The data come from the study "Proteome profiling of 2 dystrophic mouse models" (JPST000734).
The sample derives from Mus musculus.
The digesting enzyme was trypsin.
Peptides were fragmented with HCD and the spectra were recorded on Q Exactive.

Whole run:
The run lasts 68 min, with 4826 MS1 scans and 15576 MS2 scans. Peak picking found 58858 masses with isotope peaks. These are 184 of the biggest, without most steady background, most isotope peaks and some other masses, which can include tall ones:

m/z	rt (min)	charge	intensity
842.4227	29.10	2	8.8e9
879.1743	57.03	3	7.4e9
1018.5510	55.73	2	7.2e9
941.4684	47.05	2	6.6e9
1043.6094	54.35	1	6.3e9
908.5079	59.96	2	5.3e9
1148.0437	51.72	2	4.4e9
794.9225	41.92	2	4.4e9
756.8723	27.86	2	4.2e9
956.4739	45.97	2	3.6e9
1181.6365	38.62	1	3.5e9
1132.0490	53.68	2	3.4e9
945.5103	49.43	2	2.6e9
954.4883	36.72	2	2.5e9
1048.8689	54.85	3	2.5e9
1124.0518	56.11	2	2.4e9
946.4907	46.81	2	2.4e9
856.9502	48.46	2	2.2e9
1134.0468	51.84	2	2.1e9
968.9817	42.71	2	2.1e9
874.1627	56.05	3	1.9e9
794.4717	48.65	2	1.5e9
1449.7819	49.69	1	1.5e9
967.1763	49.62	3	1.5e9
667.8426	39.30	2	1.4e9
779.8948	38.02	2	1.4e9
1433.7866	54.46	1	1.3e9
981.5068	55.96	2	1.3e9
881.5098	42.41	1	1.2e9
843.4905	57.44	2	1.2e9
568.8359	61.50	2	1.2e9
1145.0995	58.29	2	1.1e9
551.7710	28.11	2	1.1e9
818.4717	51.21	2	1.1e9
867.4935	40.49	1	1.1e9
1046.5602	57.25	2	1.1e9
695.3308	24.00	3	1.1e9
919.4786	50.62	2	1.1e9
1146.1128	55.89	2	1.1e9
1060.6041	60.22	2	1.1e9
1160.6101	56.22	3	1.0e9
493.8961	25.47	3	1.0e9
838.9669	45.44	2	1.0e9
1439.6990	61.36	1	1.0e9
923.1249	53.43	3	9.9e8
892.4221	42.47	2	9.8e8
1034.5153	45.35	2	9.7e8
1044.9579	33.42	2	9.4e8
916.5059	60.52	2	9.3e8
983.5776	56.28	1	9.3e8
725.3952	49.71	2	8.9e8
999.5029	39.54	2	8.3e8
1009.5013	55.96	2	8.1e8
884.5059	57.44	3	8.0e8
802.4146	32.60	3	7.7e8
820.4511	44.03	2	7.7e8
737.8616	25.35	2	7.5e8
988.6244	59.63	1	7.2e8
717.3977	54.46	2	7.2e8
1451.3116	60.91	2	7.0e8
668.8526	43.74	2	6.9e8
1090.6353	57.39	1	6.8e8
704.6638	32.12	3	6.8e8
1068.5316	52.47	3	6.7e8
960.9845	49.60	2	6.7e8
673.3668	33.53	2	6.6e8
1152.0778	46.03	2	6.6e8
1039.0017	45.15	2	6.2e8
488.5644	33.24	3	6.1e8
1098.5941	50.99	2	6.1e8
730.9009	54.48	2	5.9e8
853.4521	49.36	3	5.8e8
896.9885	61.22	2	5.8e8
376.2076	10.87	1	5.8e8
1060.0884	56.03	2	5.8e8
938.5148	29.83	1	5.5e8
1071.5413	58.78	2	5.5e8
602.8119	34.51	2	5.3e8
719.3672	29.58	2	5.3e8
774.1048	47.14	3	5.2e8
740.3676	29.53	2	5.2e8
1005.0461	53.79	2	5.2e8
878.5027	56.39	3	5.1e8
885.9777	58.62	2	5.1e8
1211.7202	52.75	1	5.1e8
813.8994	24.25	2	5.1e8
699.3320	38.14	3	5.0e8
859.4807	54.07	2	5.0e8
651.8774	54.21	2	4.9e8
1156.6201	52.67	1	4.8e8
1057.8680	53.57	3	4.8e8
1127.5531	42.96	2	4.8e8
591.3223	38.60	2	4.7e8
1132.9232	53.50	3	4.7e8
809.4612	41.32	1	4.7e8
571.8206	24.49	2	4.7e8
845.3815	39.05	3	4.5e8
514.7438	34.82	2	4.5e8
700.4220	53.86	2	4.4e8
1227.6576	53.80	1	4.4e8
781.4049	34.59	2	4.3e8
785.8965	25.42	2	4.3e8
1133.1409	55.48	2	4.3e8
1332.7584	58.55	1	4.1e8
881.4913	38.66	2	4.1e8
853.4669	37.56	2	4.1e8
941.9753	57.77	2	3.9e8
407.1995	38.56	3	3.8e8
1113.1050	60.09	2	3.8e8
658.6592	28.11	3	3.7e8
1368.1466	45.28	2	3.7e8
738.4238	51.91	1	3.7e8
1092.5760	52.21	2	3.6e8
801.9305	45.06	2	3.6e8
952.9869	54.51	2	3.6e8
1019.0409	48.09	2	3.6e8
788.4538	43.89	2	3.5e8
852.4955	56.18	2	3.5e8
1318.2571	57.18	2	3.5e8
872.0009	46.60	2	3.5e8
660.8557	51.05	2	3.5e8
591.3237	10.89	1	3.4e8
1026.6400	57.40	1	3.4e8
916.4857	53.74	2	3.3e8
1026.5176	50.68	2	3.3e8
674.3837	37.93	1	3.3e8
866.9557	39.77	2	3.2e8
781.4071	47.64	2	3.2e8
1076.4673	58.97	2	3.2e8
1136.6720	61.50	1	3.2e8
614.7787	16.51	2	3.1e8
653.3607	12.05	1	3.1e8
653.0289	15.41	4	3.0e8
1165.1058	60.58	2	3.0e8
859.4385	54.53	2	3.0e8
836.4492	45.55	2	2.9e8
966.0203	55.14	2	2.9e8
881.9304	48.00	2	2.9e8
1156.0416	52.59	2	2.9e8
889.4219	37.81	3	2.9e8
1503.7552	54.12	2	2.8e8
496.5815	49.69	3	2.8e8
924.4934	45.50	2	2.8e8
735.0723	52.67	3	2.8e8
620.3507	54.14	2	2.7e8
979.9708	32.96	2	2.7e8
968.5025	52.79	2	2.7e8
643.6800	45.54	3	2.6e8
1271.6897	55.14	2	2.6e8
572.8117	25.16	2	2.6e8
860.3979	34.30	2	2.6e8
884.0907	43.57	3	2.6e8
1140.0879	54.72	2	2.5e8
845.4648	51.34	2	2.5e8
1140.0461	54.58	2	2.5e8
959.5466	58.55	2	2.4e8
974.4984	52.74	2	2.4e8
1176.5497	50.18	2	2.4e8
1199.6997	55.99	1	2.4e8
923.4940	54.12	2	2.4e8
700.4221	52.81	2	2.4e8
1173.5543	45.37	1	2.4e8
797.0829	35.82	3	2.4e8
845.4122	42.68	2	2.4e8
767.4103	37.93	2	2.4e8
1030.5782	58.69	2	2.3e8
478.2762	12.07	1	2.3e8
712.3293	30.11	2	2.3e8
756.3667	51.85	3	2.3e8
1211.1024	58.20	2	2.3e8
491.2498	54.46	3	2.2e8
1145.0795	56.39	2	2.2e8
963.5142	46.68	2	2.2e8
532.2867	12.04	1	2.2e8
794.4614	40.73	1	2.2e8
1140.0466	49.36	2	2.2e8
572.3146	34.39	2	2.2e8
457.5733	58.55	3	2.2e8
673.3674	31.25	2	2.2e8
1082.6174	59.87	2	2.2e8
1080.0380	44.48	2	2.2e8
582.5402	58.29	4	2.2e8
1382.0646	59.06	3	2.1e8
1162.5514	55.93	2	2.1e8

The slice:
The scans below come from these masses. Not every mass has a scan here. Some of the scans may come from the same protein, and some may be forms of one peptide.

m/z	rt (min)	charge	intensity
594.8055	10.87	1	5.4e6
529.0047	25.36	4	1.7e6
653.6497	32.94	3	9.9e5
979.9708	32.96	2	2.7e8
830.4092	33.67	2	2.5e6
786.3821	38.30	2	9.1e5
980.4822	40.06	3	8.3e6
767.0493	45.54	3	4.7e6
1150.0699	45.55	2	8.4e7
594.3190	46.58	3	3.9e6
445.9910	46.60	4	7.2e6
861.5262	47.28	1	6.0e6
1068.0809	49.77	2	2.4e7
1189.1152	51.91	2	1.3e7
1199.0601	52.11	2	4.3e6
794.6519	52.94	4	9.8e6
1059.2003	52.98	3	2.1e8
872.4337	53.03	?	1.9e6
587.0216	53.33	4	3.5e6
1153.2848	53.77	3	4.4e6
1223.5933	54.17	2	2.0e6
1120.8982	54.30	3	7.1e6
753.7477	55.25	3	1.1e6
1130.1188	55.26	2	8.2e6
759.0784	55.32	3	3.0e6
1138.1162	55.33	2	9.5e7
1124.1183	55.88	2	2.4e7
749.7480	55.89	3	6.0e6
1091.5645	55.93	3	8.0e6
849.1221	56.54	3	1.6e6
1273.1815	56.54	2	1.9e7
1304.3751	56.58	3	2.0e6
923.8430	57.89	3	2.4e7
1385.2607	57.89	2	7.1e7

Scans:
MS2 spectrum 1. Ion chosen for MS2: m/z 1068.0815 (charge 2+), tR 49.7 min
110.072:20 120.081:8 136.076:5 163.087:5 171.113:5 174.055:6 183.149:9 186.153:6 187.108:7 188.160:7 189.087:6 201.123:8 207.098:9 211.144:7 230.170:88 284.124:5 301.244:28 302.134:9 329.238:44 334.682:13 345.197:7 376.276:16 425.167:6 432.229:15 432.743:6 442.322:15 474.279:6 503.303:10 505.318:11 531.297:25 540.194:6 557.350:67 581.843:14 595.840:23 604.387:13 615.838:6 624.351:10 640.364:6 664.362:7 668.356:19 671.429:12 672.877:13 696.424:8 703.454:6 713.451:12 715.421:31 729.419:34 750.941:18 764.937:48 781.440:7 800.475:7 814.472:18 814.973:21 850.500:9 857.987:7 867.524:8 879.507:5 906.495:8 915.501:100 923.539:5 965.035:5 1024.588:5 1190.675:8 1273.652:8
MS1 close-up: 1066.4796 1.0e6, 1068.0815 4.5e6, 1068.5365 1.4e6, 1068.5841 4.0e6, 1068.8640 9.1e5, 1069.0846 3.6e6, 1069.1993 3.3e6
Assignment: (+229.16)-VLDRPGPPEGPLAVSDVTS
Estimated confidence: 99%
From: Titin (Ttn, A2ASS6)
Identified fragments: 207.098: y2, 329.238: b1, 442.322: b2, 557.350: b3, 713.451: b4, 867.524: b6, 1190.675: b9, 595.840: b9++, 624.351: b10++, 672.877: b11++, 729.419: b12++, 764.937: b13++, 814.472: b14++, 857.987: b15++, 915.501: b16++, 965.035: b17++, 189.087: y2-H2O, 696.424: b4-NH3, 850.500: b6-NH3, 615.838: b10-NH3++, 664.362: b11-NH3++, 906.495: b16-H2O++, 301.244: a1, 171.113: internal-AV, 183.149: internal-PL-CO, 187.108: internal-VS, 201.123: internal-VT, 211.144: internal-PL, 284.124: internal-PEG, 302.134: internal-VSD, 230.170: whole tag, 814.973: b14++ isotope

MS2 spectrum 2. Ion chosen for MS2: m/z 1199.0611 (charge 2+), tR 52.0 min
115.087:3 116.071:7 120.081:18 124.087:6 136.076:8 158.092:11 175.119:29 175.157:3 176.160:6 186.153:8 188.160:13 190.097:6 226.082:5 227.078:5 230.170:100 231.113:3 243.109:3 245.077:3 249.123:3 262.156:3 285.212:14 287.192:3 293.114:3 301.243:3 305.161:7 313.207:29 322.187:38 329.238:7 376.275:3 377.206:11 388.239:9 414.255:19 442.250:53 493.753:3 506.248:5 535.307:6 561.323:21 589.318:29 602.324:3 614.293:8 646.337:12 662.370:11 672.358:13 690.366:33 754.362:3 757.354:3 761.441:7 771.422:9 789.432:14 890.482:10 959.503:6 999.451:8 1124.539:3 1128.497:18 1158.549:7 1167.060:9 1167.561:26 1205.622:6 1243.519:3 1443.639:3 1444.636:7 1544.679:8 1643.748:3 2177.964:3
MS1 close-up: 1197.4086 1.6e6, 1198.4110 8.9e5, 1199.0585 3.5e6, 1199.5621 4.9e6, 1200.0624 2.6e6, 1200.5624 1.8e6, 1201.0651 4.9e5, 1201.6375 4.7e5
Assignment: (+229.16)-M(+15.99)EFTVTSLDENQE(+14.02)YEFR
Estimated confidence: 85%
From: Titin (Ttn, A2ASS6)
Identified fragments: 175.119: y1, 322.187: y2, 614.293: y4, 757.354: y5, 999.451: y7, 1128.497: y8, 1243.519: y9, 1443.639: y11, 1544.679: y12, 1643.748: y13, 377.206: b1, 506.248: b2, 754.362: b4, 158.092: y1-NH3, 305.161: y2-NH3, 442.250: b2-CH4SO, 589.318: b3-CH4SO, 690.366: b4-CH4SO, 789.432: b5-CH4SO, 890.482: b6-CH4SO, 1205.622: b9-CH4SO, 1167.060: parent-CH4SO++, 120.081: immonium F, 136.076: immonium Y, 230.170: whole tag

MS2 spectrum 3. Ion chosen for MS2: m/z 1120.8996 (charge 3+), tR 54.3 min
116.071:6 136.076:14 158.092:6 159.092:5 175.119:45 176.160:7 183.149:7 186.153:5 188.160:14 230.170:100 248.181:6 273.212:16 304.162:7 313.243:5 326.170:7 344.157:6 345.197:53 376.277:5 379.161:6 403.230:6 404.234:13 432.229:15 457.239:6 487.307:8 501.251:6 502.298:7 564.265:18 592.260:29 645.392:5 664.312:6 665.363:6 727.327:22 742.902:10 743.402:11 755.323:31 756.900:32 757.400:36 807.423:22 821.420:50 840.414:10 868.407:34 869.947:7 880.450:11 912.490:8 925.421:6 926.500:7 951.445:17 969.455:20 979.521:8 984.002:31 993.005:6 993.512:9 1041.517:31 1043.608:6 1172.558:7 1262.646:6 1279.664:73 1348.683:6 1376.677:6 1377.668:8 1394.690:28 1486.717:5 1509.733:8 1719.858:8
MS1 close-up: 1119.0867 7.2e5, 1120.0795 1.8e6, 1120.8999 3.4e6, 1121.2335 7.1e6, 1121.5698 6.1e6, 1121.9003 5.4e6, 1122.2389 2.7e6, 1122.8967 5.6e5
Assignment: (+229.16)-DSC(+57.02)YLTWK(+229.16)EPLDDGGSVVTNYVVER
Estimated confidence: 99%
From: Titin (Ttn, A2ASS6)
Identified fragments: 175.119: y1, 304.162: y2, 403.230: y3, 502.298: y4, 665.363: y5, 880.450: y7, 979.521: y8, 1279.664: y12, 1394.690: y13, 1719.858: y16, 345.197: b1, 432.229: b2, 592.260: b3, 755.323: b4, 868.407: b5, 969.455: b6, 756.900: b8++, 821.420: b9++, 869.947: b10++, 984.002: b12++, 1041.517: b13++, 158.092: y1-NH3, 1262.646: y12-NH3, 1376.677: y13-H2O, 1377.668: y13-NH3, 951.445: b6-H2O, 404.234: a2, 564.265: a3, 727.327: a4, 840.414: a5, 326.170: internal-PLD, 379.161: internal-TNY, 487.307: internal-K(+229.16)E, 645.392: internal-TWK(+229.16), 136.076: immonium Y, 159.092: immonium W, 230.170: whole tag, 757.400: b8++ isotope

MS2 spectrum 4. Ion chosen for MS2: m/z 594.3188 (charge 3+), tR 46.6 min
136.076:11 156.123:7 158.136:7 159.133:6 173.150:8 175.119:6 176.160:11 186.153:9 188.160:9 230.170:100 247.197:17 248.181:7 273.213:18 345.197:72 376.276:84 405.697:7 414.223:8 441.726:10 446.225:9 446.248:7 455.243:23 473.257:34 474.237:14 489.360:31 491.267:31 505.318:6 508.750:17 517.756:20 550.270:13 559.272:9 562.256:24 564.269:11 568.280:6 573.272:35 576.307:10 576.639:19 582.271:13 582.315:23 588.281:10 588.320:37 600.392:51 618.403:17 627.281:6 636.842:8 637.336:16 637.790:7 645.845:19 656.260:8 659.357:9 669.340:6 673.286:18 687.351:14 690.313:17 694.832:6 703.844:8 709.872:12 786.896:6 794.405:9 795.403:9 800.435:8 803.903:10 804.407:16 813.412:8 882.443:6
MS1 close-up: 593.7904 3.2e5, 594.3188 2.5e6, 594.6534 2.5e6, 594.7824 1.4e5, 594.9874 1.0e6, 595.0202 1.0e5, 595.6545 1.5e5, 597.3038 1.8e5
Assignment: (+229.16)-DENVIVPEEIK(+229.16) with a calcium ion in place of two protons (+37.947 Da) (unlocalised)
Estimated confidence: 90%
From: Titin (Ttn, A2ASS6)
Identified fragments: 376.276: y1, 489.360: y2, 618.403: y3, 882.443: y5, 441.726: y5++, 345.197: b1, 474.237: b2, 588.281: b3, 687.351: b4, 800.435: b5, 600.392: y3-H2O, 645.845: y9-NH3++, 709.872: y10-H2O++, 669.340: b4-H2O, 446.248: a2, 659.357: a4, 588.320: parent-H2O+++, 230.170: whole tag

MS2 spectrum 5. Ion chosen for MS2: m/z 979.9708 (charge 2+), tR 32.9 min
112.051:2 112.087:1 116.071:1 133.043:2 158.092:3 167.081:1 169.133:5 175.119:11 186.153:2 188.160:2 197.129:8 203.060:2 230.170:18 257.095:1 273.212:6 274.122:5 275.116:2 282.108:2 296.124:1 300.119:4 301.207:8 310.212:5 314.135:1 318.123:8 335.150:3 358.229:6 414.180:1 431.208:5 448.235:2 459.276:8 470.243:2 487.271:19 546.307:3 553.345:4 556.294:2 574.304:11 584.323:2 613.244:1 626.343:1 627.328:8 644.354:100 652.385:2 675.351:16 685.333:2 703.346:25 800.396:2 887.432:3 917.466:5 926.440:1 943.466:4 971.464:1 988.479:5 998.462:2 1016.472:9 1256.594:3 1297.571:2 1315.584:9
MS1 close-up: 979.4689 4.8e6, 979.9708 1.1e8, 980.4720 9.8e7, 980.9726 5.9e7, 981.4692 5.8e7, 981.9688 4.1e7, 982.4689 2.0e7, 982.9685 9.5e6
Assignment: (+229.16)-AGESEPSEPSDPVLC(+57.02)R
Estimated confidence: 99%
From: Titin (Ttn, A2ASS6)
Identified fragments: 175.119: y1, 335.150: y2, 448.235: y3, 644.354: y5, 943.466: y8, 1256.594: y11, 301.207: b1, 358.229: b2, 487.271: b3, 574.304: b4, 703.346: b5, 800.396: b6, 887.432: b7, 1016.472: b8, 1315.584: b11, 158.092: y1-NH3, 318.123: y2-NH3, 431.208: y3-NH3, 627.328: y5-NH3, 926.440: y8-NH3, 556.294: b4-H2O, 685.333: b5-H2O, 998.462: b8-H2O, 1297.571: b11-H2O, 273.212: a1, 459.276: a3, 546.307: a4, 675.351: a5, 988.479: a8, 971.464: parent-NH3++, 169.133: internal-PV-CO, 197.129: internal-PV, 274.122: internal-LC(+57.02), 282.108: internal-PSD-H2O, 296.124: internal-SEP-H2O, 300.119: internal-PSD, 310.212: internal-PVL, 314.135: internal-SEP, 470.243: internal-PVLC(+57.02), 613.244: internal-PSEPSD, 112.087: immonium R-NH3, 133.043: immonium C(cam), 230.170: whole tag

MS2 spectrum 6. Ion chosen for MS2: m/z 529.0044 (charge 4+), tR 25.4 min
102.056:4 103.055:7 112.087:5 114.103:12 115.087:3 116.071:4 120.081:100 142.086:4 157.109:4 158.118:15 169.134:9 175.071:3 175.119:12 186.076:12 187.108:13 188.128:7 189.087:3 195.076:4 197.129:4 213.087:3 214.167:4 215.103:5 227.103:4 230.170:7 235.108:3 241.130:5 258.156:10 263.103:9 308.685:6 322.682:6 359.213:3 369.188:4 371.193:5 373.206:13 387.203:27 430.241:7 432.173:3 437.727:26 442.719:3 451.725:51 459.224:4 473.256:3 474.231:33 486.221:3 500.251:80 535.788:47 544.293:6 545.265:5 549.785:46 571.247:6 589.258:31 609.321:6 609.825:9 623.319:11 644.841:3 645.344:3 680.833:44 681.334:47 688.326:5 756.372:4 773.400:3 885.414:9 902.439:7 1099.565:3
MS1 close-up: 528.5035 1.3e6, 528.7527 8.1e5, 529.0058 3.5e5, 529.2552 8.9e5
Assignment: (+229.16)-EREEEPVFDVDSEM(+15.99)R picked at isotope +1
Estimated confidence: 90%
From: Titin (Ttn, A2ASS6)
Identified fragments: 175.119: y1, 359.213: b1, 322.682: b3++, 773.400: b4, 387.203: b4++, 902.439: b5, 451.725: b5++, 500.251: b6++, 549.785: b7++, 623.319: b8++, 680.833: b9++, 157.109: y1-H2O, 258.156: y2-CH4SO, 474.231: y4-CH4SO, 589.258: y5-CH4SO, 688.326: y6-CH4SO, 756.372: b4-NH3, 885.414: b5-NH3, 442.719: b5-H2O++, 169.134: internal-PV-CO, 187.108: internal-DV-CO, 197.129: internal-PV, 215.103: internal-DV, 227.103: internal-EP, 235.108: internal-FD-CO, 263.103: internal-FD, 459.224: internal-PVFD, 102.056: immonium E, 112.087: immonium R-NH3, 120.081: immonium F, 230.170: whole tag, 681.334: b9++ isotope

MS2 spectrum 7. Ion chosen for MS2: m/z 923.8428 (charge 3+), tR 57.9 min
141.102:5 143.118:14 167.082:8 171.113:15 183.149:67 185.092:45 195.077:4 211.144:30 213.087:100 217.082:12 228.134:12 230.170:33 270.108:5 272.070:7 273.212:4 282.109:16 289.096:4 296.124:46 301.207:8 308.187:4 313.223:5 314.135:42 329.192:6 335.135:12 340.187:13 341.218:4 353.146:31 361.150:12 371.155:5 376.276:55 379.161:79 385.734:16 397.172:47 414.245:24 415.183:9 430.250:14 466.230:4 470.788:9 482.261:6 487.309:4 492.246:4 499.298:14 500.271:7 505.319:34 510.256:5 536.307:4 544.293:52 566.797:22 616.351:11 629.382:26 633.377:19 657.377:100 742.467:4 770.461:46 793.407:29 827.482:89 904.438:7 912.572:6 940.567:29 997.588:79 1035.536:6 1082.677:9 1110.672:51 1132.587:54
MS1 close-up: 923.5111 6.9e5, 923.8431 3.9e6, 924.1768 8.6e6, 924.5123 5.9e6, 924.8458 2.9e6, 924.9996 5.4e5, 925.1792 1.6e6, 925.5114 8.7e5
Assignment: (+229.16)-AENIIGLGLPDTTIPIEC(+57.02)QEK(+229.16)
Estimated confidence: 99%
From: Titin (Ttn, A2ASS6)
Identified fragments: 376.276: y1, 505.319: y2, 633.377: y3, 793.407: y4, 1035.536: y6, 1132.587: y7, 566.797: y7++, 301.207: b1, 430.250: b2, 544.293: b3, 657.377: b4, 770.461: b5, 827.482: b6, 940.567: b7, 997.588: b8, 1110.672: b9, 487.309: y2-H2O, 616.351: y3-NH3, 308.187: y3-H2O++, 904.438: y5-H2O, 273.212: a1, 629.382: a4, 742.467: a5, 912.572: a7, 1082.677: a9, 143.118: internal-IG-CO, 171.113: internal-IG, 183.149: internal-LP-CO, 185.092: internal-PD-CO, 211.144: internal-LP, 213.087: internal-PD, 217.082: internal-DT, 228.134: internal-NI, 289.096: internal-C(+57.02)Q, 296.124: internal-PDT-H2O, 314.135: internal-PDT, 340.187: internal-PIE, 341.218: internal-NII, 415.183: internal-PDTT, 230.170: whole tag

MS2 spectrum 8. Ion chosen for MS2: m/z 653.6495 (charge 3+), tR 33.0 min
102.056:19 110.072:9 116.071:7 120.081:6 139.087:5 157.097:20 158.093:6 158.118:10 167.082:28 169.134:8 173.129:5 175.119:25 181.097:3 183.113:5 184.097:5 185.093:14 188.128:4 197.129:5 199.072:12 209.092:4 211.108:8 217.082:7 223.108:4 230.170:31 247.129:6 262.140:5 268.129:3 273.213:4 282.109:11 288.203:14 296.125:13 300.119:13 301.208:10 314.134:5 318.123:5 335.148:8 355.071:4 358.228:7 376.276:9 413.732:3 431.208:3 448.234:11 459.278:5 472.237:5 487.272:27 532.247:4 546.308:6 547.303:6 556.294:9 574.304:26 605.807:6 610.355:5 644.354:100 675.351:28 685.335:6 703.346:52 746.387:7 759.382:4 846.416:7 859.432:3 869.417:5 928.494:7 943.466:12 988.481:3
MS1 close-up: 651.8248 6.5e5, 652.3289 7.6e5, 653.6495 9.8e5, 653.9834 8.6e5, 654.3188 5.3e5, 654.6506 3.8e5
The same neutral mass as scan 5, at another charge and at about the same time. Shared peaks include that scan's b3, b4, b5, y1, y2, y3, y5 and y8.
Assignment: (+229.16)-AGESEPSEPSDPVLC(+57.02)R
Estimated confidence: 99%
From: Titin (Ttn, A2ASS6)
Identified fragments: 175.119: y1, 335.148: y2, 448.234: y3, 547.303: y4, 644.354: y5, 759.382: y6, 846.416: y7, 943.466: y8, 472.237: y8++, 301.208: b1, 358.228: b2, 487.272: b3, 574.304: b4, 703.346: b5, 158.093: y1-NH3, 318.123: y2-NH3, 431.208: y3-NH3, 556.294: b4-H2O, 685.335: b5-H2O, 869.417: b7-H2O, 273.213: a1, 459.278: a3, 546.308: a4, 675.351: a5, 157.097: internal-PS-CO, 167.082: internal-PS-H2O, 169.134: internal-PV-CO, 185.093: internal-PS, 197.129: internal-PV, 199.072: internal-ES-H2O, 217.082: internal-ES, 282.109: internal-PSD-H2O, 296.125: internal-SEP-H2O, 300.119: internal-PSD, 314.134: internal-SEP, 102.056: immonium E, 230.170: whole tag

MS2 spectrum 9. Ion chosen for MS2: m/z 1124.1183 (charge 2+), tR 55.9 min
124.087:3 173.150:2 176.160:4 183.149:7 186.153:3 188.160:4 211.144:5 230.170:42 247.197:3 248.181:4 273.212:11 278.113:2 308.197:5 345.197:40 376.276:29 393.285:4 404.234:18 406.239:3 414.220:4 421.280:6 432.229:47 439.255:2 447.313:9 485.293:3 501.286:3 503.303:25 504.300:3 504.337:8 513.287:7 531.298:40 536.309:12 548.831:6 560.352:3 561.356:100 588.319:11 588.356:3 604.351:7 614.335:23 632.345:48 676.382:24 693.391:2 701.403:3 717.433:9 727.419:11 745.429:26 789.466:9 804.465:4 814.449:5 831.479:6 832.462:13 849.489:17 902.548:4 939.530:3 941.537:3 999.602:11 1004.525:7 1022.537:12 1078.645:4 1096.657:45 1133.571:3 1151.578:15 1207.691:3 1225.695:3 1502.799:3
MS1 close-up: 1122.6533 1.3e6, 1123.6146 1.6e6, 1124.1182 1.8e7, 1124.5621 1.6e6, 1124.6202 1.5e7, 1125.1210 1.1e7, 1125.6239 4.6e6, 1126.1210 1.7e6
Assignment: (+229.16)-DSVTLSW(+3.99)EPPLIDGGAK(+229.16)
Estimated confidence: 90%
From: Titin (Ttn, A2ASS6)
Identified fragments: 376.276: y1, 447.313: y2, 504.337: y3, 561.356: y4, 676.382: y5, 789.466: y6, 902.548: y7, 999.602: y8, 1096.657: y9, 548.831: y9++, 1225.695: y10, 1502.799: y12, 345.197: b1, 432.229: b2, 531.298: b3, 632.345: b4, 745.429: b5, 832.462: b6, 1022.537: b7, 1151.578: b8, 1078.645: y9-H2O, 1207.691: y10-H2O, 604.351: y10-H2O++, 414.220: b2-H2O, 513.287: b3-H2O, 614.335: b4-H2O, 727.419: b5-H2O, 814.449: b6-H2O, 1004.525: b7-H2O, 1133.571: b8-H2O, 404.234: a2, 503.303: a3, 717.433: a5, 804.465: a6, 183.149: internal-PL-CO, 211.144: internal-PL, 278.113: internal-SW(+3.99), 308.197: internal-PPL, 421.280: internal-PPLI, 439.255: internal-PLID, 536.309: internal-PPLID, 230.170: whole tag

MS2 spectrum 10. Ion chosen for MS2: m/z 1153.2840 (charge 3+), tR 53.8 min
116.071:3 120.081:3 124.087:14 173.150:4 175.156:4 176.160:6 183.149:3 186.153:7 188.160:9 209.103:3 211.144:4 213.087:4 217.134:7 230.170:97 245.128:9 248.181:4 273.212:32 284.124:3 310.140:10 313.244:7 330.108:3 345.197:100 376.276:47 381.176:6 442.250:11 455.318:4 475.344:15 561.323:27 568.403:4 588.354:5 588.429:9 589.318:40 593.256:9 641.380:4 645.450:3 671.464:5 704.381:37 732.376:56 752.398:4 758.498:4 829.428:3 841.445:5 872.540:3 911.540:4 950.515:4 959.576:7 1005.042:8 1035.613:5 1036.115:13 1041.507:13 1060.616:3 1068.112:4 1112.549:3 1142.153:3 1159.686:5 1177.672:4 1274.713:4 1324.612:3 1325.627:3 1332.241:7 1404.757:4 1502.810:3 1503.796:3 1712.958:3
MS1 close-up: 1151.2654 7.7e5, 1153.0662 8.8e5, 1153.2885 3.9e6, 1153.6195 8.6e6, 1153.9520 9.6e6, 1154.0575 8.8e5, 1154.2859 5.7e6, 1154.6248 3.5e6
Assignment: (+229.16)-DPFE(+14.02)PPDAPDK(+229.16)PIVEDVTSNSM(+15.99)LVK(+229.16)
Estimated confidence: 85%
Other possibilities: (+229.16)-DPFE(+14.02)PPDAPDK(+229.16)P(+15.99)IVEDVTSNSMLVK(+229.16) [5%]
Too few site-determining ions to place the modification firmly.
From: Titin (Ttn, A2ASS6)
Identified fragments for the first candidate: 376.276: y1, 475.344: y2, 588.429: y3, 345.197: b1, 442.250: b2, 589.318: b3, 732.376: b4, 829.428: b5, 1041.507: b7, 1112.549: b8, 841.445: b11++, 671.464: y4-CH4SO, 758.498: y5-CH4SO, 872.540: y6-CH4SO, 959.576: y7-CH4SO, 1060.616: y8-CH4SO, 1159.686: y9-CH4SO, 1274.713: y10-CH4SO, 1712.958: y14-CH4SO, 561.323: a3, 704.381: a4, 183.149: internal-PI-CO, 211.144: internal-PI, 213.087: internal-PD, 217.134: internal-PF-CO, 245.128: internal-PF, 284.124: internal-PDA, 310.140: internal-PPD, 381.176: internal-PPDA, 455.318: internal-K(+229.16)P, 568.403: internal-K(+229.16)PI, 593.256: internal-PPDAPD, 641.380: internal-APDK(+229.16), 120.081: immonium F, 230.170: whole tag

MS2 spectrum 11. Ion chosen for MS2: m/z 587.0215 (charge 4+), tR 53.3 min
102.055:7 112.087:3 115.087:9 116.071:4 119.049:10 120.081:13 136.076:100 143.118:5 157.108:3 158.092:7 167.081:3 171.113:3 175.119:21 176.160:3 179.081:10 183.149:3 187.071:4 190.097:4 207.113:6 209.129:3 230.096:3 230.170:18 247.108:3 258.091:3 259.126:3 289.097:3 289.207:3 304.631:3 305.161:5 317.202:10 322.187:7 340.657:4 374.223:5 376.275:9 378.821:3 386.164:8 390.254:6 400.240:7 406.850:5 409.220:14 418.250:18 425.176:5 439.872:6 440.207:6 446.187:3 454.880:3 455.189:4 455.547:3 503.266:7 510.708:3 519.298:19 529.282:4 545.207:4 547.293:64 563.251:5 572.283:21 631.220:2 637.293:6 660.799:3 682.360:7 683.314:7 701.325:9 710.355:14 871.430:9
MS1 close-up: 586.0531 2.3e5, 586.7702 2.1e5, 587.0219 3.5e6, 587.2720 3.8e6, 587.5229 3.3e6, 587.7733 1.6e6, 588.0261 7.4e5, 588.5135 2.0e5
Assignment: (+229.16)-STEYPC(+57.02)AGLVEGLEYSFR with a calcium ion in place of two protons (+37.947 Da) (unlocalised)
Estimated confidence: 90%
From: Titin (Ttn, A2ASS6)
Identified fragments: 175.119: y1, 322.187: y2, 409.220: y3, 572.283: y4, 701.325: y5, 871.430: y7, 317.202: b1, 418.250: b2, 547.293: b3, 710.355: b4, 157.108: y1-H2O, 158.092: y1-NH3, 305.161: y2-NH3, 683.314: y5-H2O, 510.708: y8-H2O++, 400.240: b2-H2O, 529.282: b3-H2O, 289.207: a1, 390.254: a2, 519.298: a3, 682.360: a4, 143.118: internal-GL-CO, 171.113: internal-GL, 230.096: internal-PC(+57.02)-CO, 258.091: internal-PC(+57.02), 289.097: internal-C(+57.02)AG, 102.055: immonium E, 112.087: immonium R-NH3, 120.081: immonium F, 136.076: immonium Y, 230.170: whole tag

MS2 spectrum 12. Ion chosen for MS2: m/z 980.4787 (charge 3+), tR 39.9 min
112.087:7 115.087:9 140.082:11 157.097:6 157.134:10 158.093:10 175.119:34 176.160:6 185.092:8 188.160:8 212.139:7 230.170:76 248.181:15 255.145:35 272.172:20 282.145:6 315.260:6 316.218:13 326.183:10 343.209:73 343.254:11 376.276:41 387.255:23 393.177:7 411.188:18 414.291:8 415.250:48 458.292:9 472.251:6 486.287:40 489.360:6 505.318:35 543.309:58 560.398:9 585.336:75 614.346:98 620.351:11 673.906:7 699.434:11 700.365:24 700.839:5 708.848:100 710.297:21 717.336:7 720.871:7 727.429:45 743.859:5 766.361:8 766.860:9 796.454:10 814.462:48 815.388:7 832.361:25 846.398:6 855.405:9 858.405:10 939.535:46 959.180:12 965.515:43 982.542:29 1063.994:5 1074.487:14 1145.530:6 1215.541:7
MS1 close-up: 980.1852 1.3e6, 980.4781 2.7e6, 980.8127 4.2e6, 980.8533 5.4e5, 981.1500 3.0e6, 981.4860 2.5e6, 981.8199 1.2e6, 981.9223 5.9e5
Assignment: (+229.16)-NAAGAISPPSEPSDAITC(+57.02)RDDLEAPR
Estimated confidence: 90%
From: Titin (Ttn, A2ASS6)
Identified fragments: 175.119: y1, 272.172: y2, 343.209: y3, 472.251: y4, 585.336: y5, 700.365: y6, 815.388: y7, 708.848: y12++, 766.361: y13++, 858.405: y15++, 415.250: b2, 486.287: b3, 543.309: b4, 614.346: b5, 727.429: b6, 814.462: b7, 158.093: y1-NH3, 255.145: y2-NH3, 326.183: y3-NH3, 1215.541: y10-NH3, 796.454: b7-H2O, 316.218: a1, 387.255: a2, 458.292: a3, 699.434: a6, 157.097: internal-SP-CO, 185.092: internal-SP, 282.145: internal-SPP, 411.188: internal-PPSE, 112.087: immonium R-NH3, 230.170: whole tag, 766.860: y13++ isotope

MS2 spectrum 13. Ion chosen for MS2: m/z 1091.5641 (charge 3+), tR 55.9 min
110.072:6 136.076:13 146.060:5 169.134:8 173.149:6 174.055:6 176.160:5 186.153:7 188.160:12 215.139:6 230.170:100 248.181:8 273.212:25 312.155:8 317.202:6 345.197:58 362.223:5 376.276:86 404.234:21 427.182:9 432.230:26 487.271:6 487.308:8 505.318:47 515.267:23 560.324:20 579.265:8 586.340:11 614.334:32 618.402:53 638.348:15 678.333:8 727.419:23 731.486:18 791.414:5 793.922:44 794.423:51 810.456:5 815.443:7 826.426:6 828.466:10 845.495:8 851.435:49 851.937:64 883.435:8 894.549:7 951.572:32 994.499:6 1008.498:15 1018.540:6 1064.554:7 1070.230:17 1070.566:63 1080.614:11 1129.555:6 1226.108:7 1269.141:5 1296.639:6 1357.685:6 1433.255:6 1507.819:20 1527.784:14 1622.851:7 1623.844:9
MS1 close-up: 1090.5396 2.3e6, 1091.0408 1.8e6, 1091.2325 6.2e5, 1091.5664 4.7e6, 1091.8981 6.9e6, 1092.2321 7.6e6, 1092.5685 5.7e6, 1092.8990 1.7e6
Assignment: (+229.16)-DSM(+15.99)VLTW(+3.99)TRPVDDGGAEIEGYILEK(+229.16)
Estimated confidence: 80%
From: Titin (Ttn, A2ASS6), if the peptide is right
Identified fragments: 376.276: y1, 505.318: y2, 618.402: y3, 731.486: y4, 894.549: y5, 951.572: y6, 1080.614: y7, 1507.819: y12, 1622.851: y13, 345.197: b1, 432.230: b2, 579.265: b3, 678.333: b4, 791.414: b5, 883.435: b13++, 487.308: y2-H2O, 515.267: b3-CH4SO, 614.334: b4-CH4SO, 727.419: b5-CH4SO, 828.466: b6-CH4SO, 1018.540: b7-CH4SO, 317.202: a1, 404.234: a2, 1070.230: parent-CH4SO+++, 312.155: internal-PVD, 427.182: internal-PVDD, 136.076: immonium Y, 230.170: whole tag, 1070.566: parent-CH4SO+++ isotope, 1623.844: y13 isotope

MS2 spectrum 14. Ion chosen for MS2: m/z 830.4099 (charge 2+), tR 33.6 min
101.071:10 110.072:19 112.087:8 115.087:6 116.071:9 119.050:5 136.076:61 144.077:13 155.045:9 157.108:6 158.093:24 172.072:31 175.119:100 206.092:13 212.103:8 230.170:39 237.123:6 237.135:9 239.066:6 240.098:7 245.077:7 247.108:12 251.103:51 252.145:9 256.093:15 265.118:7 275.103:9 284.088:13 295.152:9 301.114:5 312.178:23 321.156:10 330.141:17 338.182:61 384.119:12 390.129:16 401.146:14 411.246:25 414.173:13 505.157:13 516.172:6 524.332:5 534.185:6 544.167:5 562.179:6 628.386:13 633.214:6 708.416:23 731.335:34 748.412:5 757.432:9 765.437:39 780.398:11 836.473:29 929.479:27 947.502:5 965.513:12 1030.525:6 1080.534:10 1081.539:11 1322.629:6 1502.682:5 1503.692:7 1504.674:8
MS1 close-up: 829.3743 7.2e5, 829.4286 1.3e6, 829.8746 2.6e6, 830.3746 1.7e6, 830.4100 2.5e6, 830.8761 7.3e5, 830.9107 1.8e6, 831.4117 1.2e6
Assignment: (+229.16)-GLK(+100.02)EGDTYEYR
Estimated confidence: 90%
From: Titin (Ttn, A2ASS6)
Identified fragments: 175.119: y1, 338.182: y2, 731.335: y5, 628.386: b3, 757.432: b4, 929.479: b6, 1030.525: b7, 1322.629: b9, 157.108: y1-H2O, 158.093: y1-NH3, 321.156: y2-NH3, 112.087: immonium R-NH3, 136.076: immonium Y, 230.170: whole tag

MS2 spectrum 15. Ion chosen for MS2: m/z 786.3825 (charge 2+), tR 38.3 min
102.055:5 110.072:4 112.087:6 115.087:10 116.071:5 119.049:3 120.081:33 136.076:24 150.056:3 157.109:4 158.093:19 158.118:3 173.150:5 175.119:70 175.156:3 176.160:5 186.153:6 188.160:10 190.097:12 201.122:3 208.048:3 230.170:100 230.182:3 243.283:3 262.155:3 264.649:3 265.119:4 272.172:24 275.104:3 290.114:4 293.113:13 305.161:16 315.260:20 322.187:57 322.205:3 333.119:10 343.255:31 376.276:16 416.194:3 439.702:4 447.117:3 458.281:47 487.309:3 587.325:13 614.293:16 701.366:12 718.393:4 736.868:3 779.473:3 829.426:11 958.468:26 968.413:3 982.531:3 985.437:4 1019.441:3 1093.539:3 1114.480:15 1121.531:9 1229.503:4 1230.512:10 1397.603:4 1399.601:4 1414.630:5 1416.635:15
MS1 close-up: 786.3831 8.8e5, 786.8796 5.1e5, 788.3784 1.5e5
Relative to scan 2, this peptide measures about 825.36 Da lighter. Recurring here: scan 2's y1, y2 and y4.
Assignment: (+229.16)-LDENQEYEFR
Estimated confidence: 99%
From: Titin (Ttn, A2ASS6)
Identified fragments: 175.119: y1, 322.187: y2, 614.293: y4, 985.437: y7, 1114.480: y8, 1229.503: y9, 343.255: b1, 458.281: b2, 587.325: b3, 701.366: b4, 829.426: b5, 958.468: b6, 1121.531: b7, 157.109: y1-H2O, 158.093: y1-NH3, 305.161: y2-NH3, 968.413: y7-NH3, 315.260: a1, 1093.539: a7, 265.119: internal-EY-CO, 275.104: internal-EY-H2O, 293.113: internal-EY, 102.055: immonium E, 112.087: immonium R-NH3, 120.081: immonium F, 136.076: immonium Y, 230.170: whole tag

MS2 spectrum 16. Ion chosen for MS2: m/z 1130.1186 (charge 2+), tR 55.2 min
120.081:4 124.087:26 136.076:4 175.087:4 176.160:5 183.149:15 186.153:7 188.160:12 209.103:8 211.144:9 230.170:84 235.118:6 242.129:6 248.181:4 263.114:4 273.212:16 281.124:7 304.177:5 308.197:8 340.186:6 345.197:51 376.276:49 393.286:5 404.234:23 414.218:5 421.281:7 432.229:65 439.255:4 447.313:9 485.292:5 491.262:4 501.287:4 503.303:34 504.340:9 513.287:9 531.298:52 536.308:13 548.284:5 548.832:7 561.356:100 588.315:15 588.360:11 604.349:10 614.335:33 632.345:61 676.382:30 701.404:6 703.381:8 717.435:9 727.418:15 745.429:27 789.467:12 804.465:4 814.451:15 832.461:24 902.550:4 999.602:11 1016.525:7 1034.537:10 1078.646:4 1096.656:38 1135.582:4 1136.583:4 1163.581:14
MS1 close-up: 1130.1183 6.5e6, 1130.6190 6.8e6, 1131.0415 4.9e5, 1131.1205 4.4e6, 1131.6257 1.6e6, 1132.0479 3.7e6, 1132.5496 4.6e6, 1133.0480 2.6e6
Relative to scan 9, the neutral mass is about 12.00 Da heavier. Shared peaks include that scan's y3, y4, y5, y6, y7, y8, y9 and y9++. Moved by the same mass: scan 9's b7 to 1034.537, b8 to 1163.581.
Assignment: (+229.16)-DSVTLSW(+15.99)EPPLIDGGAK(+229.16)
Estimated confidence: 90%
From: Titin (Ttn, A2ASS6)
Identified fragments: 376.276: y1, 447.313: y2, 504.340: y3, 561.356: y4, 676.382: y5, 789.467: y6, 902.550: y7, 999.602: y8, 1096.656: y9, 548.832: y9++, 814.451: y13++, 345.197: b1, 432.229: b2, 531.298: b3, 632.345: b4, 745.429: b5, 832.461: b6, 1034.537: b7, 1163.581: b8, 1078.646: y9-H2O, 604.349: y10-H2O++, 414.218: b2-H2O, 513.287: b3-H2O, 614.335: b4-H2O, 727.418: b5-H2O, 1016.525: b7-H2O, 404.234: a2, 503.303: a3, 717.435: a5, 804.465: a6, 1135.582: a8, 183.149: internal-PL-CO, 211.144: internal-PL, 308.197: internal-PPL, 421.281: internal-PPLI, 439.255: internal-PLID, 536.308: internal-PPLID, 230.170: whole tag, 1136.583: a8 isotope

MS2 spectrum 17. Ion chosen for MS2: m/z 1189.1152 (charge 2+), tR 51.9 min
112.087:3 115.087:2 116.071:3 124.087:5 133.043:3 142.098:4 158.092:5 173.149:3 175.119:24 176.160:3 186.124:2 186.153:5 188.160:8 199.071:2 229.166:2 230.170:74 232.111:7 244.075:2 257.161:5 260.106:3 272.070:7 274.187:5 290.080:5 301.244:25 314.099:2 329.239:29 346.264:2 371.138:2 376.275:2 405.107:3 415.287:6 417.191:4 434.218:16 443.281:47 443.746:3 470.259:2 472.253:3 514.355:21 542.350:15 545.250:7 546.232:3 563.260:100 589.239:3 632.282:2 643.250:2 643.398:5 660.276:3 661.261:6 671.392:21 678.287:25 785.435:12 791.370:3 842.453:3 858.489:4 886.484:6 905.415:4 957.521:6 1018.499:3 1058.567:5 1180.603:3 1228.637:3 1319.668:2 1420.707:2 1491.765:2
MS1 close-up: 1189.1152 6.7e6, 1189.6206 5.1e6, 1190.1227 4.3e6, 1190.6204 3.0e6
Assignment: (+229.16)-VNVENTATSTILNIN(+0.98)EC(+57.02)VR
Estimated confidence: 99%
From: Titin (Ttn, A2ASS6)
Identified fragments: 175.119: y1, 274.187: y2, 434.218: y3, 563.260: y4, 678.287: y5, 791.370: y6, 905.415: y7, 1018.499: y8, 1319.668: y11, 1420.707: y12, 329.239: b1, 443.281: b2, 542.350: b3, 671.392: b4, 785.435: b5, 886.484: b6, 957.521: b7, 1058.567: b8, 158.092: y1-NH3, 257.161: y2-NH3, 417.191: y3-NH3, 545.250: y4-H2O, 546.232: y4-NH3, 660.276: y5-H2O, 661.261: y5-NH3, 1228.637: b10-H2O, 301.244: a1, 415.287: a2, 514.355: a3, 643.398: a4, 858.489: a6, 1180.603: parent-NH3++, 232.111: internal-C(+57.02)V-CO, 260.106: internal-C(+57.02)V, 272.070: internal-EC(+57.02)-H2O, 290.080: internal-EC(+57.02), 405.107: internal-N(+0.98)EC(+57.02), 112.087: immonium R-NH3, 133.043: immonium C(cam), 230.170: whole tag

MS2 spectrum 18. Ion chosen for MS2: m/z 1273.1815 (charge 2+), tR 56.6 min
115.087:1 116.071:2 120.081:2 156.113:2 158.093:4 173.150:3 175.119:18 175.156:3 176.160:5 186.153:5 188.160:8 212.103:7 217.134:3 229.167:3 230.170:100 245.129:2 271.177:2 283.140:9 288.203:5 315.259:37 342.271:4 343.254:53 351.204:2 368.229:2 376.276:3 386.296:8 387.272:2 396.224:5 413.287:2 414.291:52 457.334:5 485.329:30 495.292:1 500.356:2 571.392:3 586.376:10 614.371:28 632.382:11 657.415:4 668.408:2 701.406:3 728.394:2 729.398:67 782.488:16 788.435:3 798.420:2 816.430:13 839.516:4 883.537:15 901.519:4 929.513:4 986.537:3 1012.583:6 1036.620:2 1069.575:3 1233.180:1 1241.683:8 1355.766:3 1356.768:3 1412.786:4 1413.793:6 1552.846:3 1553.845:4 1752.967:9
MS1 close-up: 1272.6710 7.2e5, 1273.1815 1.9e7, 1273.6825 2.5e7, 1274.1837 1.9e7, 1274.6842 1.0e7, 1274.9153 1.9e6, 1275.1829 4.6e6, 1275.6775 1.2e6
Assignment: (+229.16)-IAAEN(+0.98)SIGM(+15.99)GPFVETPNALVIR
Estimated confidence: 99%
From: Titin (Ttn, A2ASS6)
Identified fragments: 175.119: y1, 288.203: y2, 387.272: y3, 500.356: y4, 571.392: y5, 782.488: y7, 883.537: y8, 1012.583: y9, 1355.766: y12, 1412.786: y13, 343.254: b1, 414.291: b2, 485.329: b3, 614.371: b4, 729.398: b5, 816.430: b6, 929.513: b7, 986.537: b8, 158.093: y1-NH3, 271.177: y2-NH3, 668.408: y6-NH3, 1241.683: y11-NH3, 1552.846: y15-CH4SO, 1752.967: y17-CH4SO, 798.420: b6-H2O, 1069.575: b9-CH4SO, 315.259: a1, 386.296: a2, 457.334: a3, 586.376: a4, 701.406: a5, 788.435: a6, 901.519: a7, 212.103: internal-PN, 217.134: internal-PF-CO, 245.129: internal-PF, 283.140: internal-PNA, 396.224: internal-PNAL, 495.292: internal-PNALV, 120.081: immonium F, 230.170: whole tag, 1356.768: y12 isotope, 1413.793: y13 isotope, 1553.845: y15-CH4SO isotope

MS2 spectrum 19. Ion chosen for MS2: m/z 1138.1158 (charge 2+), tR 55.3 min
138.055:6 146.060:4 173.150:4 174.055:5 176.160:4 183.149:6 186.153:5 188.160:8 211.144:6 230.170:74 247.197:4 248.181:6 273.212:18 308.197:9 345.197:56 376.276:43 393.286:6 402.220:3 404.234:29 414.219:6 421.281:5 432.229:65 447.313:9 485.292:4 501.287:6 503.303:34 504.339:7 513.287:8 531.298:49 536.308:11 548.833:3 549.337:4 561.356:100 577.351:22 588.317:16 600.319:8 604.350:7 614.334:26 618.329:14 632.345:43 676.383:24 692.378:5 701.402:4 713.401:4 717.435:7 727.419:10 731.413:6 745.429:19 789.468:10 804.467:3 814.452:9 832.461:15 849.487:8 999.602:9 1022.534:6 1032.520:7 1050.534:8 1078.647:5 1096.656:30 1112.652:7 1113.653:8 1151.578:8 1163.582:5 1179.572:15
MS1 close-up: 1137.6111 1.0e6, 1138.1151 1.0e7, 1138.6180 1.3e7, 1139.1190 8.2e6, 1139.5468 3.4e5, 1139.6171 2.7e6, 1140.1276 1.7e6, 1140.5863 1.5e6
Against scan 16, this peptide measures about 15.99 Da heavier. Shared peaks include that scan's y2, y3, y4, y5, y6, y8, y9 and y9++. Shifted by that mass: that scan's b7 to 1050.534, b8 to 1179.572.
Assignment: (+229.16)-DSVTLSW(+31.99)EPPLIDGGAK(+229.16)
Estimated confidence: 90%
From: Titin (Ttn, A2ASS6)
Identified fragments: 376.276: y1, 447.313: y2, 504.339: y3, 561.356: y4, 676.383: y5, 789.468: y6, 999.602: y8, 1096.656: y9, 548.833: y9++, 345.197: b1, 432.229: b2, 531.298: b3, 632.345: b4, 745.429: b5, 832.461: b6, 1050.534: b7, 1179.572: b8, 1078.647: y9-H2O, 604.350: y10-H2O++, 414.219: b2-H2O, 513.287: b3-H2O, 614.334: b4-H2O, 727.419: b5-H2O, 814.452: b6-H2O, 1032.520: b7-H2O, 404.234: a2, 503.303: a3, 717.435: a5, 804.467: a6, 1022.534: a7, 1151.578: a8, 183.149: internal-PL-CO, 211.144: internal-PL, 308.197: internal-PPL, 421.281: internal-PPLI, 536.308: internal-PPLID, 230.170: whole tag, 549.337: y9++ isotope

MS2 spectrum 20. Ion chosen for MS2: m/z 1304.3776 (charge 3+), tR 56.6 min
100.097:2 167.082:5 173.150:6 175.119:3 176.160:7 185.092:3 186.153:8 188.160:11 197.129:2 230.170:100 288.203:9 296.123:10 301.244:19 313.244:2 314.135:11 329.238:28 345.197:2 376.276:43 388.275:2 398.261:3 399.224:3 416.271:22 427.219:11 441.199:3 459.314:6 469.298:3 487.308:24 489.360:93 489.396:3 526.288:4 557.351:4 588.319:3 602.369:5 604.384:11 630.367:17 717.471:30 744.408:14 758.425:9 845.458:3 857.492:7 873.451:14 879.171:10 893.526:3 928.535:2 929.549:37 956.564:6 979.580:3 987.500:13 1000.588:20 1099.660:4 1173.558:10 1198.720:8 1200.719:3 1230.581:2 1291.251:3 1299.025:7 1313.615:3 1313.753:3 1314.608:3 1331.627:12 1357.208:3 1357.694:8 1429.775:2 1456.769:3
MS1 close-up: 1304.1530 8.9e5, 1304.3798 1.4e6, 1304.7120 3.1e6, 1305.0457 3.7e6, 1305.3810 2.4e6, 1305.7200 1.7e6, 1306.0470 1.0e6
Assignment: (+229.16)-VSAE(+14.02)NENGEGTPSEIVVVAK(+229.16)DDVVAPDLDLK(+229.16)
Estimated confidence: 90%
From: Titin (Ttn, A2ASS6)
Identified fragments: 376.276: y1, 489.360: y2, 604.384: y3, 717.471: y4, 929.549: y6, 1000.588: y7, 1099.660: y8, 1198.720: y9, 1313.753: y10, 893.526: y12++, 329.238: b1, 416.271: b2, 487.308: b3, 630.367: b4, 744.408: b5, 873.451: b6, 987.500: b7, 1173.558: b9, 1230.581: b10, 1331.627: b11, 1357.208: b22++, 398.261: b2-H2O, 469.298: b3-H2O, 1313.615: b11-H2O, 1314.608: b11-NH3, 301.244: a1, 388.275: a2, 459.314: a3, 602.369: a4, 845.458: a6, 167.082: internal-PS-H2O, 185.092: internal-PS, 296.123: internal-PSE-H2O, 314.135: internal-PSE, 427.219: internal-PSEI, 441.199: internal-PDLD, 526.288: internal-PSEIV, 588.319: internal-K(+229.16)DD, 230.170: whole tag

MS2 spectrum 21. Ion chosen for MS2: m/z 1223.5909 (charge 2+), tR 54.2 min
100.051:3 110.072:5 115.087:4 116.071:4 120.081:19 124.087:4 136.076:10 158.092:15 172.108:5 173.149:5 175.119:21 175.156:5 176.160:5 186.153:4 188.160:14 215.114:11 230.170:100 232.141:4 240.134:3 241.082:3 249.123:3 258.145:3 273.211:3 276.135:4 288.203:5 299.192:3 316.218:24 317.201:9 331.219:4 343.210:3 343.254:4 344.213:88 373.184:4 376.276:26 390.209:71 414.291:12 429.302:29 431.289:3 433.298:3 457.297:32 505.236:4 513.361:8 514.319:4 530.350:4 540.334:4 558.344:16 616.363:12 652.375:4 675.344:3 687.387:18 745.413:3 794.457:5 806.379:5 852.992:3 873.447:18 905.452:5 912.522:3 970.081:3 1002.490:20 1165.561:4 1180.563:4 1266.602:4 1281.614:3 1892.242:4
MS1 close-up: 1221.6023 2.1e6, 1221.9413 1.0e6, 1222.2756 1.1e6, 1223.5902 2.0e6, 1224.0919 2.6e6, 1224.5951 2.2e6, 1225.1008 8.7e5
Assignment: (+229.16)-NLTEGEEYTFQVMAVN(+0.98)SAGR
Estimated confidence: 99%
From: Titin (Ttn, A2ASS6)
Identified fragments: 175.119: y1, 232.141: y2, 390.209: y4, 505.236: y5, 675.344: y7, 806.379: y8, 905.452: y9, 1180.563: y11, 1281.614: y12, 344.213: b1, 457.297: b2, 558.344: b3, 687.387: b4, 873.447: b6, 1002.490: b7, 1165.561: b8, 1266.602: b9, 158.092: y1-NH3, 215.114: y2-NH3, 373.184: y4-NH3, 540.334: b3-H2O, 316.218: a1, 429.302: a2, 530.350: a3, 249.123: internal-TF, 276.135: internal-FQ, 120.081: immonium F, 136.076: immonium Y, 230.170: whole tag

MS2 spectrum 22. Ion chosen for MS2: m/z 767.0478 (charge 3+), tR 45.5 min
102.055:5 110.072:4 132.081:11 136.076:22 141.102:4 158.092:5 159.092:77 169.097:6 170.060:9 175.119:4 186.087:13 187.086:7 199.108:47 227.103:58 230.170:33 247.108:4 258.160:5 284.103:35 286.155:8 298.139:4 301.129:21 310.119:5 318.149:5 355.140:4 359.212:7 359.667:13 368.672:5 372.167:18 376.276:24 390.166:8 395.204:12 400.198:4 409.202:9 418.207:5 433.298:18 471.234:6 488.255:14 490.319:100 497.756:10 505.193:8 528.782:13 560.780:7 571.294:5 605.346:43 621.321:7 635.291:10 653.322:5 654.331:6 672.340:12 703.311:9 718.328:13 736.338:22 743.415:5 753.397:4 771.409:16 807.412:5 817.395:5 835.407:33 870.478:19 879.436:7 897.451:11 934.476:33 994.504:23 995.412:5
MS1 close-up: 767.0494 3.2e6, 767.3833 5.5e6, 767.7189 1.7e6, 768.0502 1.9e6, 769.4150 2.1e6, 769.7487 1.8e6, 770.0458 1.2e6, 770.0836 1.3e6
Assignment: (+229.16)-EEM(+15.99)TVVWNAPEYDGGK(+229.16)
Estimated confidence: 99%
From: Titin (Ttn, A2ASS6)
Identified fragments: 376.276: y1, 433.298: y2, 490.319: y3, 605.346: y4, 897.451: y6, 994.504: y7, 497.756: y7++, 359.212: b1, 488.255: b2, 635.291: b3, 736.338: b4, 835.407: b5, 934.476: b6, 879.436: y6-H2O, 571.294: b3-CH4SO, 672.340: b4-CH4SO, 718.328: b4-H2O, 771.409: b5-CH4SO, 817.395: b5-H2O, 870.478: b6-CH4SO, 807.412: a5, 141.102: internal-AP-CO, 158.092: internal-NA-CO, 169.097: internal-AP, 186.087: internal-NA, 199.108: internal-PE-CO, 227.103: internal-PE, 258.160: internal-VW-CO, 286.155: internal-VW, 298.139: internal-APE, 301.129: internal-WN, 372.167: internal-WNA, 390.166: internal-PEY, 400.198: internal-VWN, 471.234: internal-VWNA, 505.193: internal-PEYD, 102.055: immonium E, 136.076: immonium Y, 159.092: immonium W, 230.170: whole tag

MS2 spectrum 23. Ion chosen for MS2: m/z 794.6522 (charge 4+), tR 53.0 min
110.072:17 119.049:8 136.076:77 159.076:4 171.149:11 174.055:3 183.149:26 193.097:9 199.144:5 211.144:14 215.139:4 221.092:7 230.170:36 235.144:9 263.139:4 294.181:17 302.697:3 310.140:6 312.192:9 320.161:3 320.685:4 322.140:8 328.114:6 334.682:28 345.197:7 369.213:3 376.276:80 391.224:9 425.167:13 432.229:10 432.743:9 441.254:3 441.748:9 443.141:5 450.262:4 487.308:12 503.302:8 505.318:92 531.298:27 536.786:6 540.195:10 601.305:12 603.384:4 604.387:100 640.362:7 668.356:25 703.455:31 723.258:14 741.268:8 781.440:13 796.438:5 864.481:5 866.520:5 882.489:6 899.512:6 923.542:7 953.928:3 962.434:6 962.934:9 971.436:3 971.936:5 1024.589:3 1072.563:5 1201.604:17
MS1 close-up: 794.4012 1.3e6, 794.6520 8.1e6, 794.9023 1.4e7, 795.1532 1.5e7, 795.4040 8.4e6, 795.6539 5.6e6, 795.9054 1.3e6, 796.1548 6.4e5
Assignment: (+229.16)-DSVHLTW(+3.99)EPPDDDGGSPLTGYVVEK(+229.16)
Estimated confidence: 90%
From: Titin (Ttn, A2ASS6)
Identified fragments: 376.276: y1, 505.318: y2, 604.387: y3, 302.697: y3++, 703.455: y4, 866.520: y5, 923.542: y6, 1024.589: y7, 345.197: b1, 432.229: b2, 531.298: b3, 668.356: b4, 334.682: b4++, 781.440: b5, 391.224: b5++, 882.489: b6, 441.748: b6++, 1072.563: b7, 536.786: b7++, 1201.604: b8, 601.305: b8++, 971.436: b16++, 487.308: y2-H2O, 294.181: y3-NH3++, 864.481: b6-H2O, 432.743: b6-H2O++, 962.434: b16-H2O++, 503.302: a3, 640.362: a4, 159.076: internal-TG, 171.149: internal-VV-CO, 183.149: internal-PL-CO, 193.097: internal-GY-CO, 199.144: internal-VV, 211.144: internal-PL, 215.139: internal-LT, 221.092: internal-GY, 235.144: internal-YV-CO, 263.139: internal-YV, 310.140: internal-PPD, 312.192: internal-PLT, 320.161: internal-GYV, 322.140: internal-TGY, 328.114: internal-PDD, 369.213: internal-PLTG, 425.167: internal-PPDD, 443.141: internal-PDDD, 540.195: internal-PPDDD, 110.072: immonium H, 136.076: immonium Y, 230.170: whole tag, 962.934: b16-H2O++ isotope, 971.936: b16++ isotope

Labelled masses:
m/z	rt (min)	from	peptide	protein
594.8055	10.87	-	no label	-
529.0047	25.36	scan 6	(+229.16)-EREEEPVFDVDSEM(+15.99)R picked at isotope +1	Ttn
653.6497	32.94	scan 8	(+229.16)-AGESEPSEPSDPVLC(+57.02)R	Ttn
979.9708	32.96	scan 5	(+229.16)-AGESEPSEPSDPVLC(+57.02)R	Ttn
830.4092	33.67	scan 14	(+229.16)-GLK(+100.02)EGDTYEYR	Ttn
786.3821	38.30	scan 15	(+229.16)-LDENQEYEFR	Ttn
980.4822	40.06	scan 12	(+229.16)-NAAGAISPPSEPSDAITC(+57.02)RDDLEAPR	Ttn
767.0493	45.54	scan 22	(+229.16)-EEM(+15.99)TVVWNAPEYDGGK(+229.16)	Ttn
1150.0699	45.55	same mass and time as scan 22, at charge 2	(+229.16)-EEM(+15.99)TVVWNAPEYDGGK(+229.16)	Ttn
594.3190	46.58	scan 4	(+229.16)-DENVIVPEEIK(+229.16) with a calcium ion in place of two protons (+37.947 Da); the site is not settled	Ttn
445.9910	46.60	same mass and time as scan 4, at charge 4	(+229.16)-DENVIVPEEIK(+229.16) and a calcium ion in place of two protons (+37.947 Da), position not fixed by the fragments	Ttn
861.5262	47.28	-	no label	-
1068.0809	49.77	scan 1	(+229.16)-VLDRPGPPEGPLAVSDVTS	Ttn
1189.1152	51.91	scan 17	(+229.16)-VNVENTATSTILNIN(+0.98)EC(+57.02)VR	Ttn
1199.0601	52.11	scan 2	(+229.16)-M(+15.99)EFTVTSLDENQE(+14.02)YEFR	Ttn
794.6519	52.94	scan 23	(+229.16)-DSVHLTW(+3.99)EPPDDDGGSPLTGYVVEK(+229.16)	Ttn
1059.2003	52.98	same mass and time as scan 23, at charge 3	(+229.16)-DSVHLTW(+3.99)EPPDDDGGSPLTGYVVEK(+229.16)	Ttn
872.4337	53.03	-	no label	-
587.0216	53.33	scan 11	(+229.16)-STEYPC(+57.02)AGLVEGLEYSFR, carrying a calcium ion in place of two protons (+37.947 Da) at an undetermined site	Ttn
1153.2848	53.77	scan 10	(+229.16)-DPFE(+14.02)PPDAPDK(+229.16)PIVEDVTSNSM(+15.99)LVK(+229.16) (site uncertain)	Ttn
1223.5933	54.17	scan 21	(+229.16)-NLTEGEEYTFQVMAVN(+0.98)SAGR	Ttn
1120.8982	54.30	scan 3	(+229.16)-DSC(+57.02)YLTWK(+229.16)EPLDDGGSVVTNYVVER	Ttn
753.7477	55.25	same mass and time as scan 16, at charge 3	(+229.16)-DSVTLSW(+15.99)EPPLIDGGAK(+229.16)	Ttn
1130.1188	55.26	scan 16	(+229.16)-DSVTLSW(+15.99)EPPLIDGGAK(+229.16)	Ttn
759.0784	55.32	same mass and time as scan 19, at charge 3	(+229.16)-DSVTLSW(+31.99)EPPLIDGGAK(+229.16)	Ttn
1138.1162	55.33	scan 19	(+229.16)-DSVTLSW(+31.99)EPPLIDGGAK(+229.16)	Ttn
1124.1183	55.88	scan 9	(+229.16)-DSVTLSW(+3.99)EPPLIDGGAK(+229.16)	Ttn
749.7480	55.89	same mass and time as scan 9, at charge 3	(+229.16)-DSVTLSW(+3.99)EPPLIDGGAK(+229.16)	Ttn
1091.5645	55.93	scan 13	(+229.16)-DSM(+15.99)VLTW(+3.99)TRPVDDGGAEIEGYILEK(+229.16) (uncertain)	Ttn, if the peptide is right
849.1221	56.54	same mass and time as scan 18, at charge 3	(+229.16)-IAAEN(+0.98)SIGM(+15.99)GPFVETPNALVIR	Ttn
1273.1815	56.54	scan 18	(+229.16)-IAAEN(+0.98)SIGM(+15.99)GPFVETPNALVIR	Ttn
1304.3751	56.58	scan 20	(+229.16)-VSAE(+14.02)NENGEGTPSEIVVVAK(+229.16)DDVVAPDLDLK(+229.16)	Ttn
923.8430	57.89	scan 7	(+229.16)-AENIIGLGLPDTTIPIEC(+57.02)QEK(+229.16)	Ttn
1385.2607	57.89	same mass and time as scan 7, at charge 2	(+229.16)-AENIIGLGLPDTTIPIEC(+57.02)QEK(+229.16)	Ttn

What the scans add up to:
- Scans 1, 2, 3, 4, 5, 6, 7, 8, 9, 10, 11, 12, 14, 15, 16, 17, 18, 19, 20, 21, 22 and 23: 19 peptides of Titin (Ttn, A2ASS6). These scans cover residues 15291-15315, 15852-15867, 16505-16515, 16687-16711, 18479-18500, 18569-18579, 19113-19137, 19273-19293, 20199-20214, 20349-20365, 20937-20954, 21744-21774, 22815-22834, 22901-22919, 23224-23249, 23340-23358, 27002-27018 and 27968-27982 of its 35213 residues. Scan 13 may belong here too.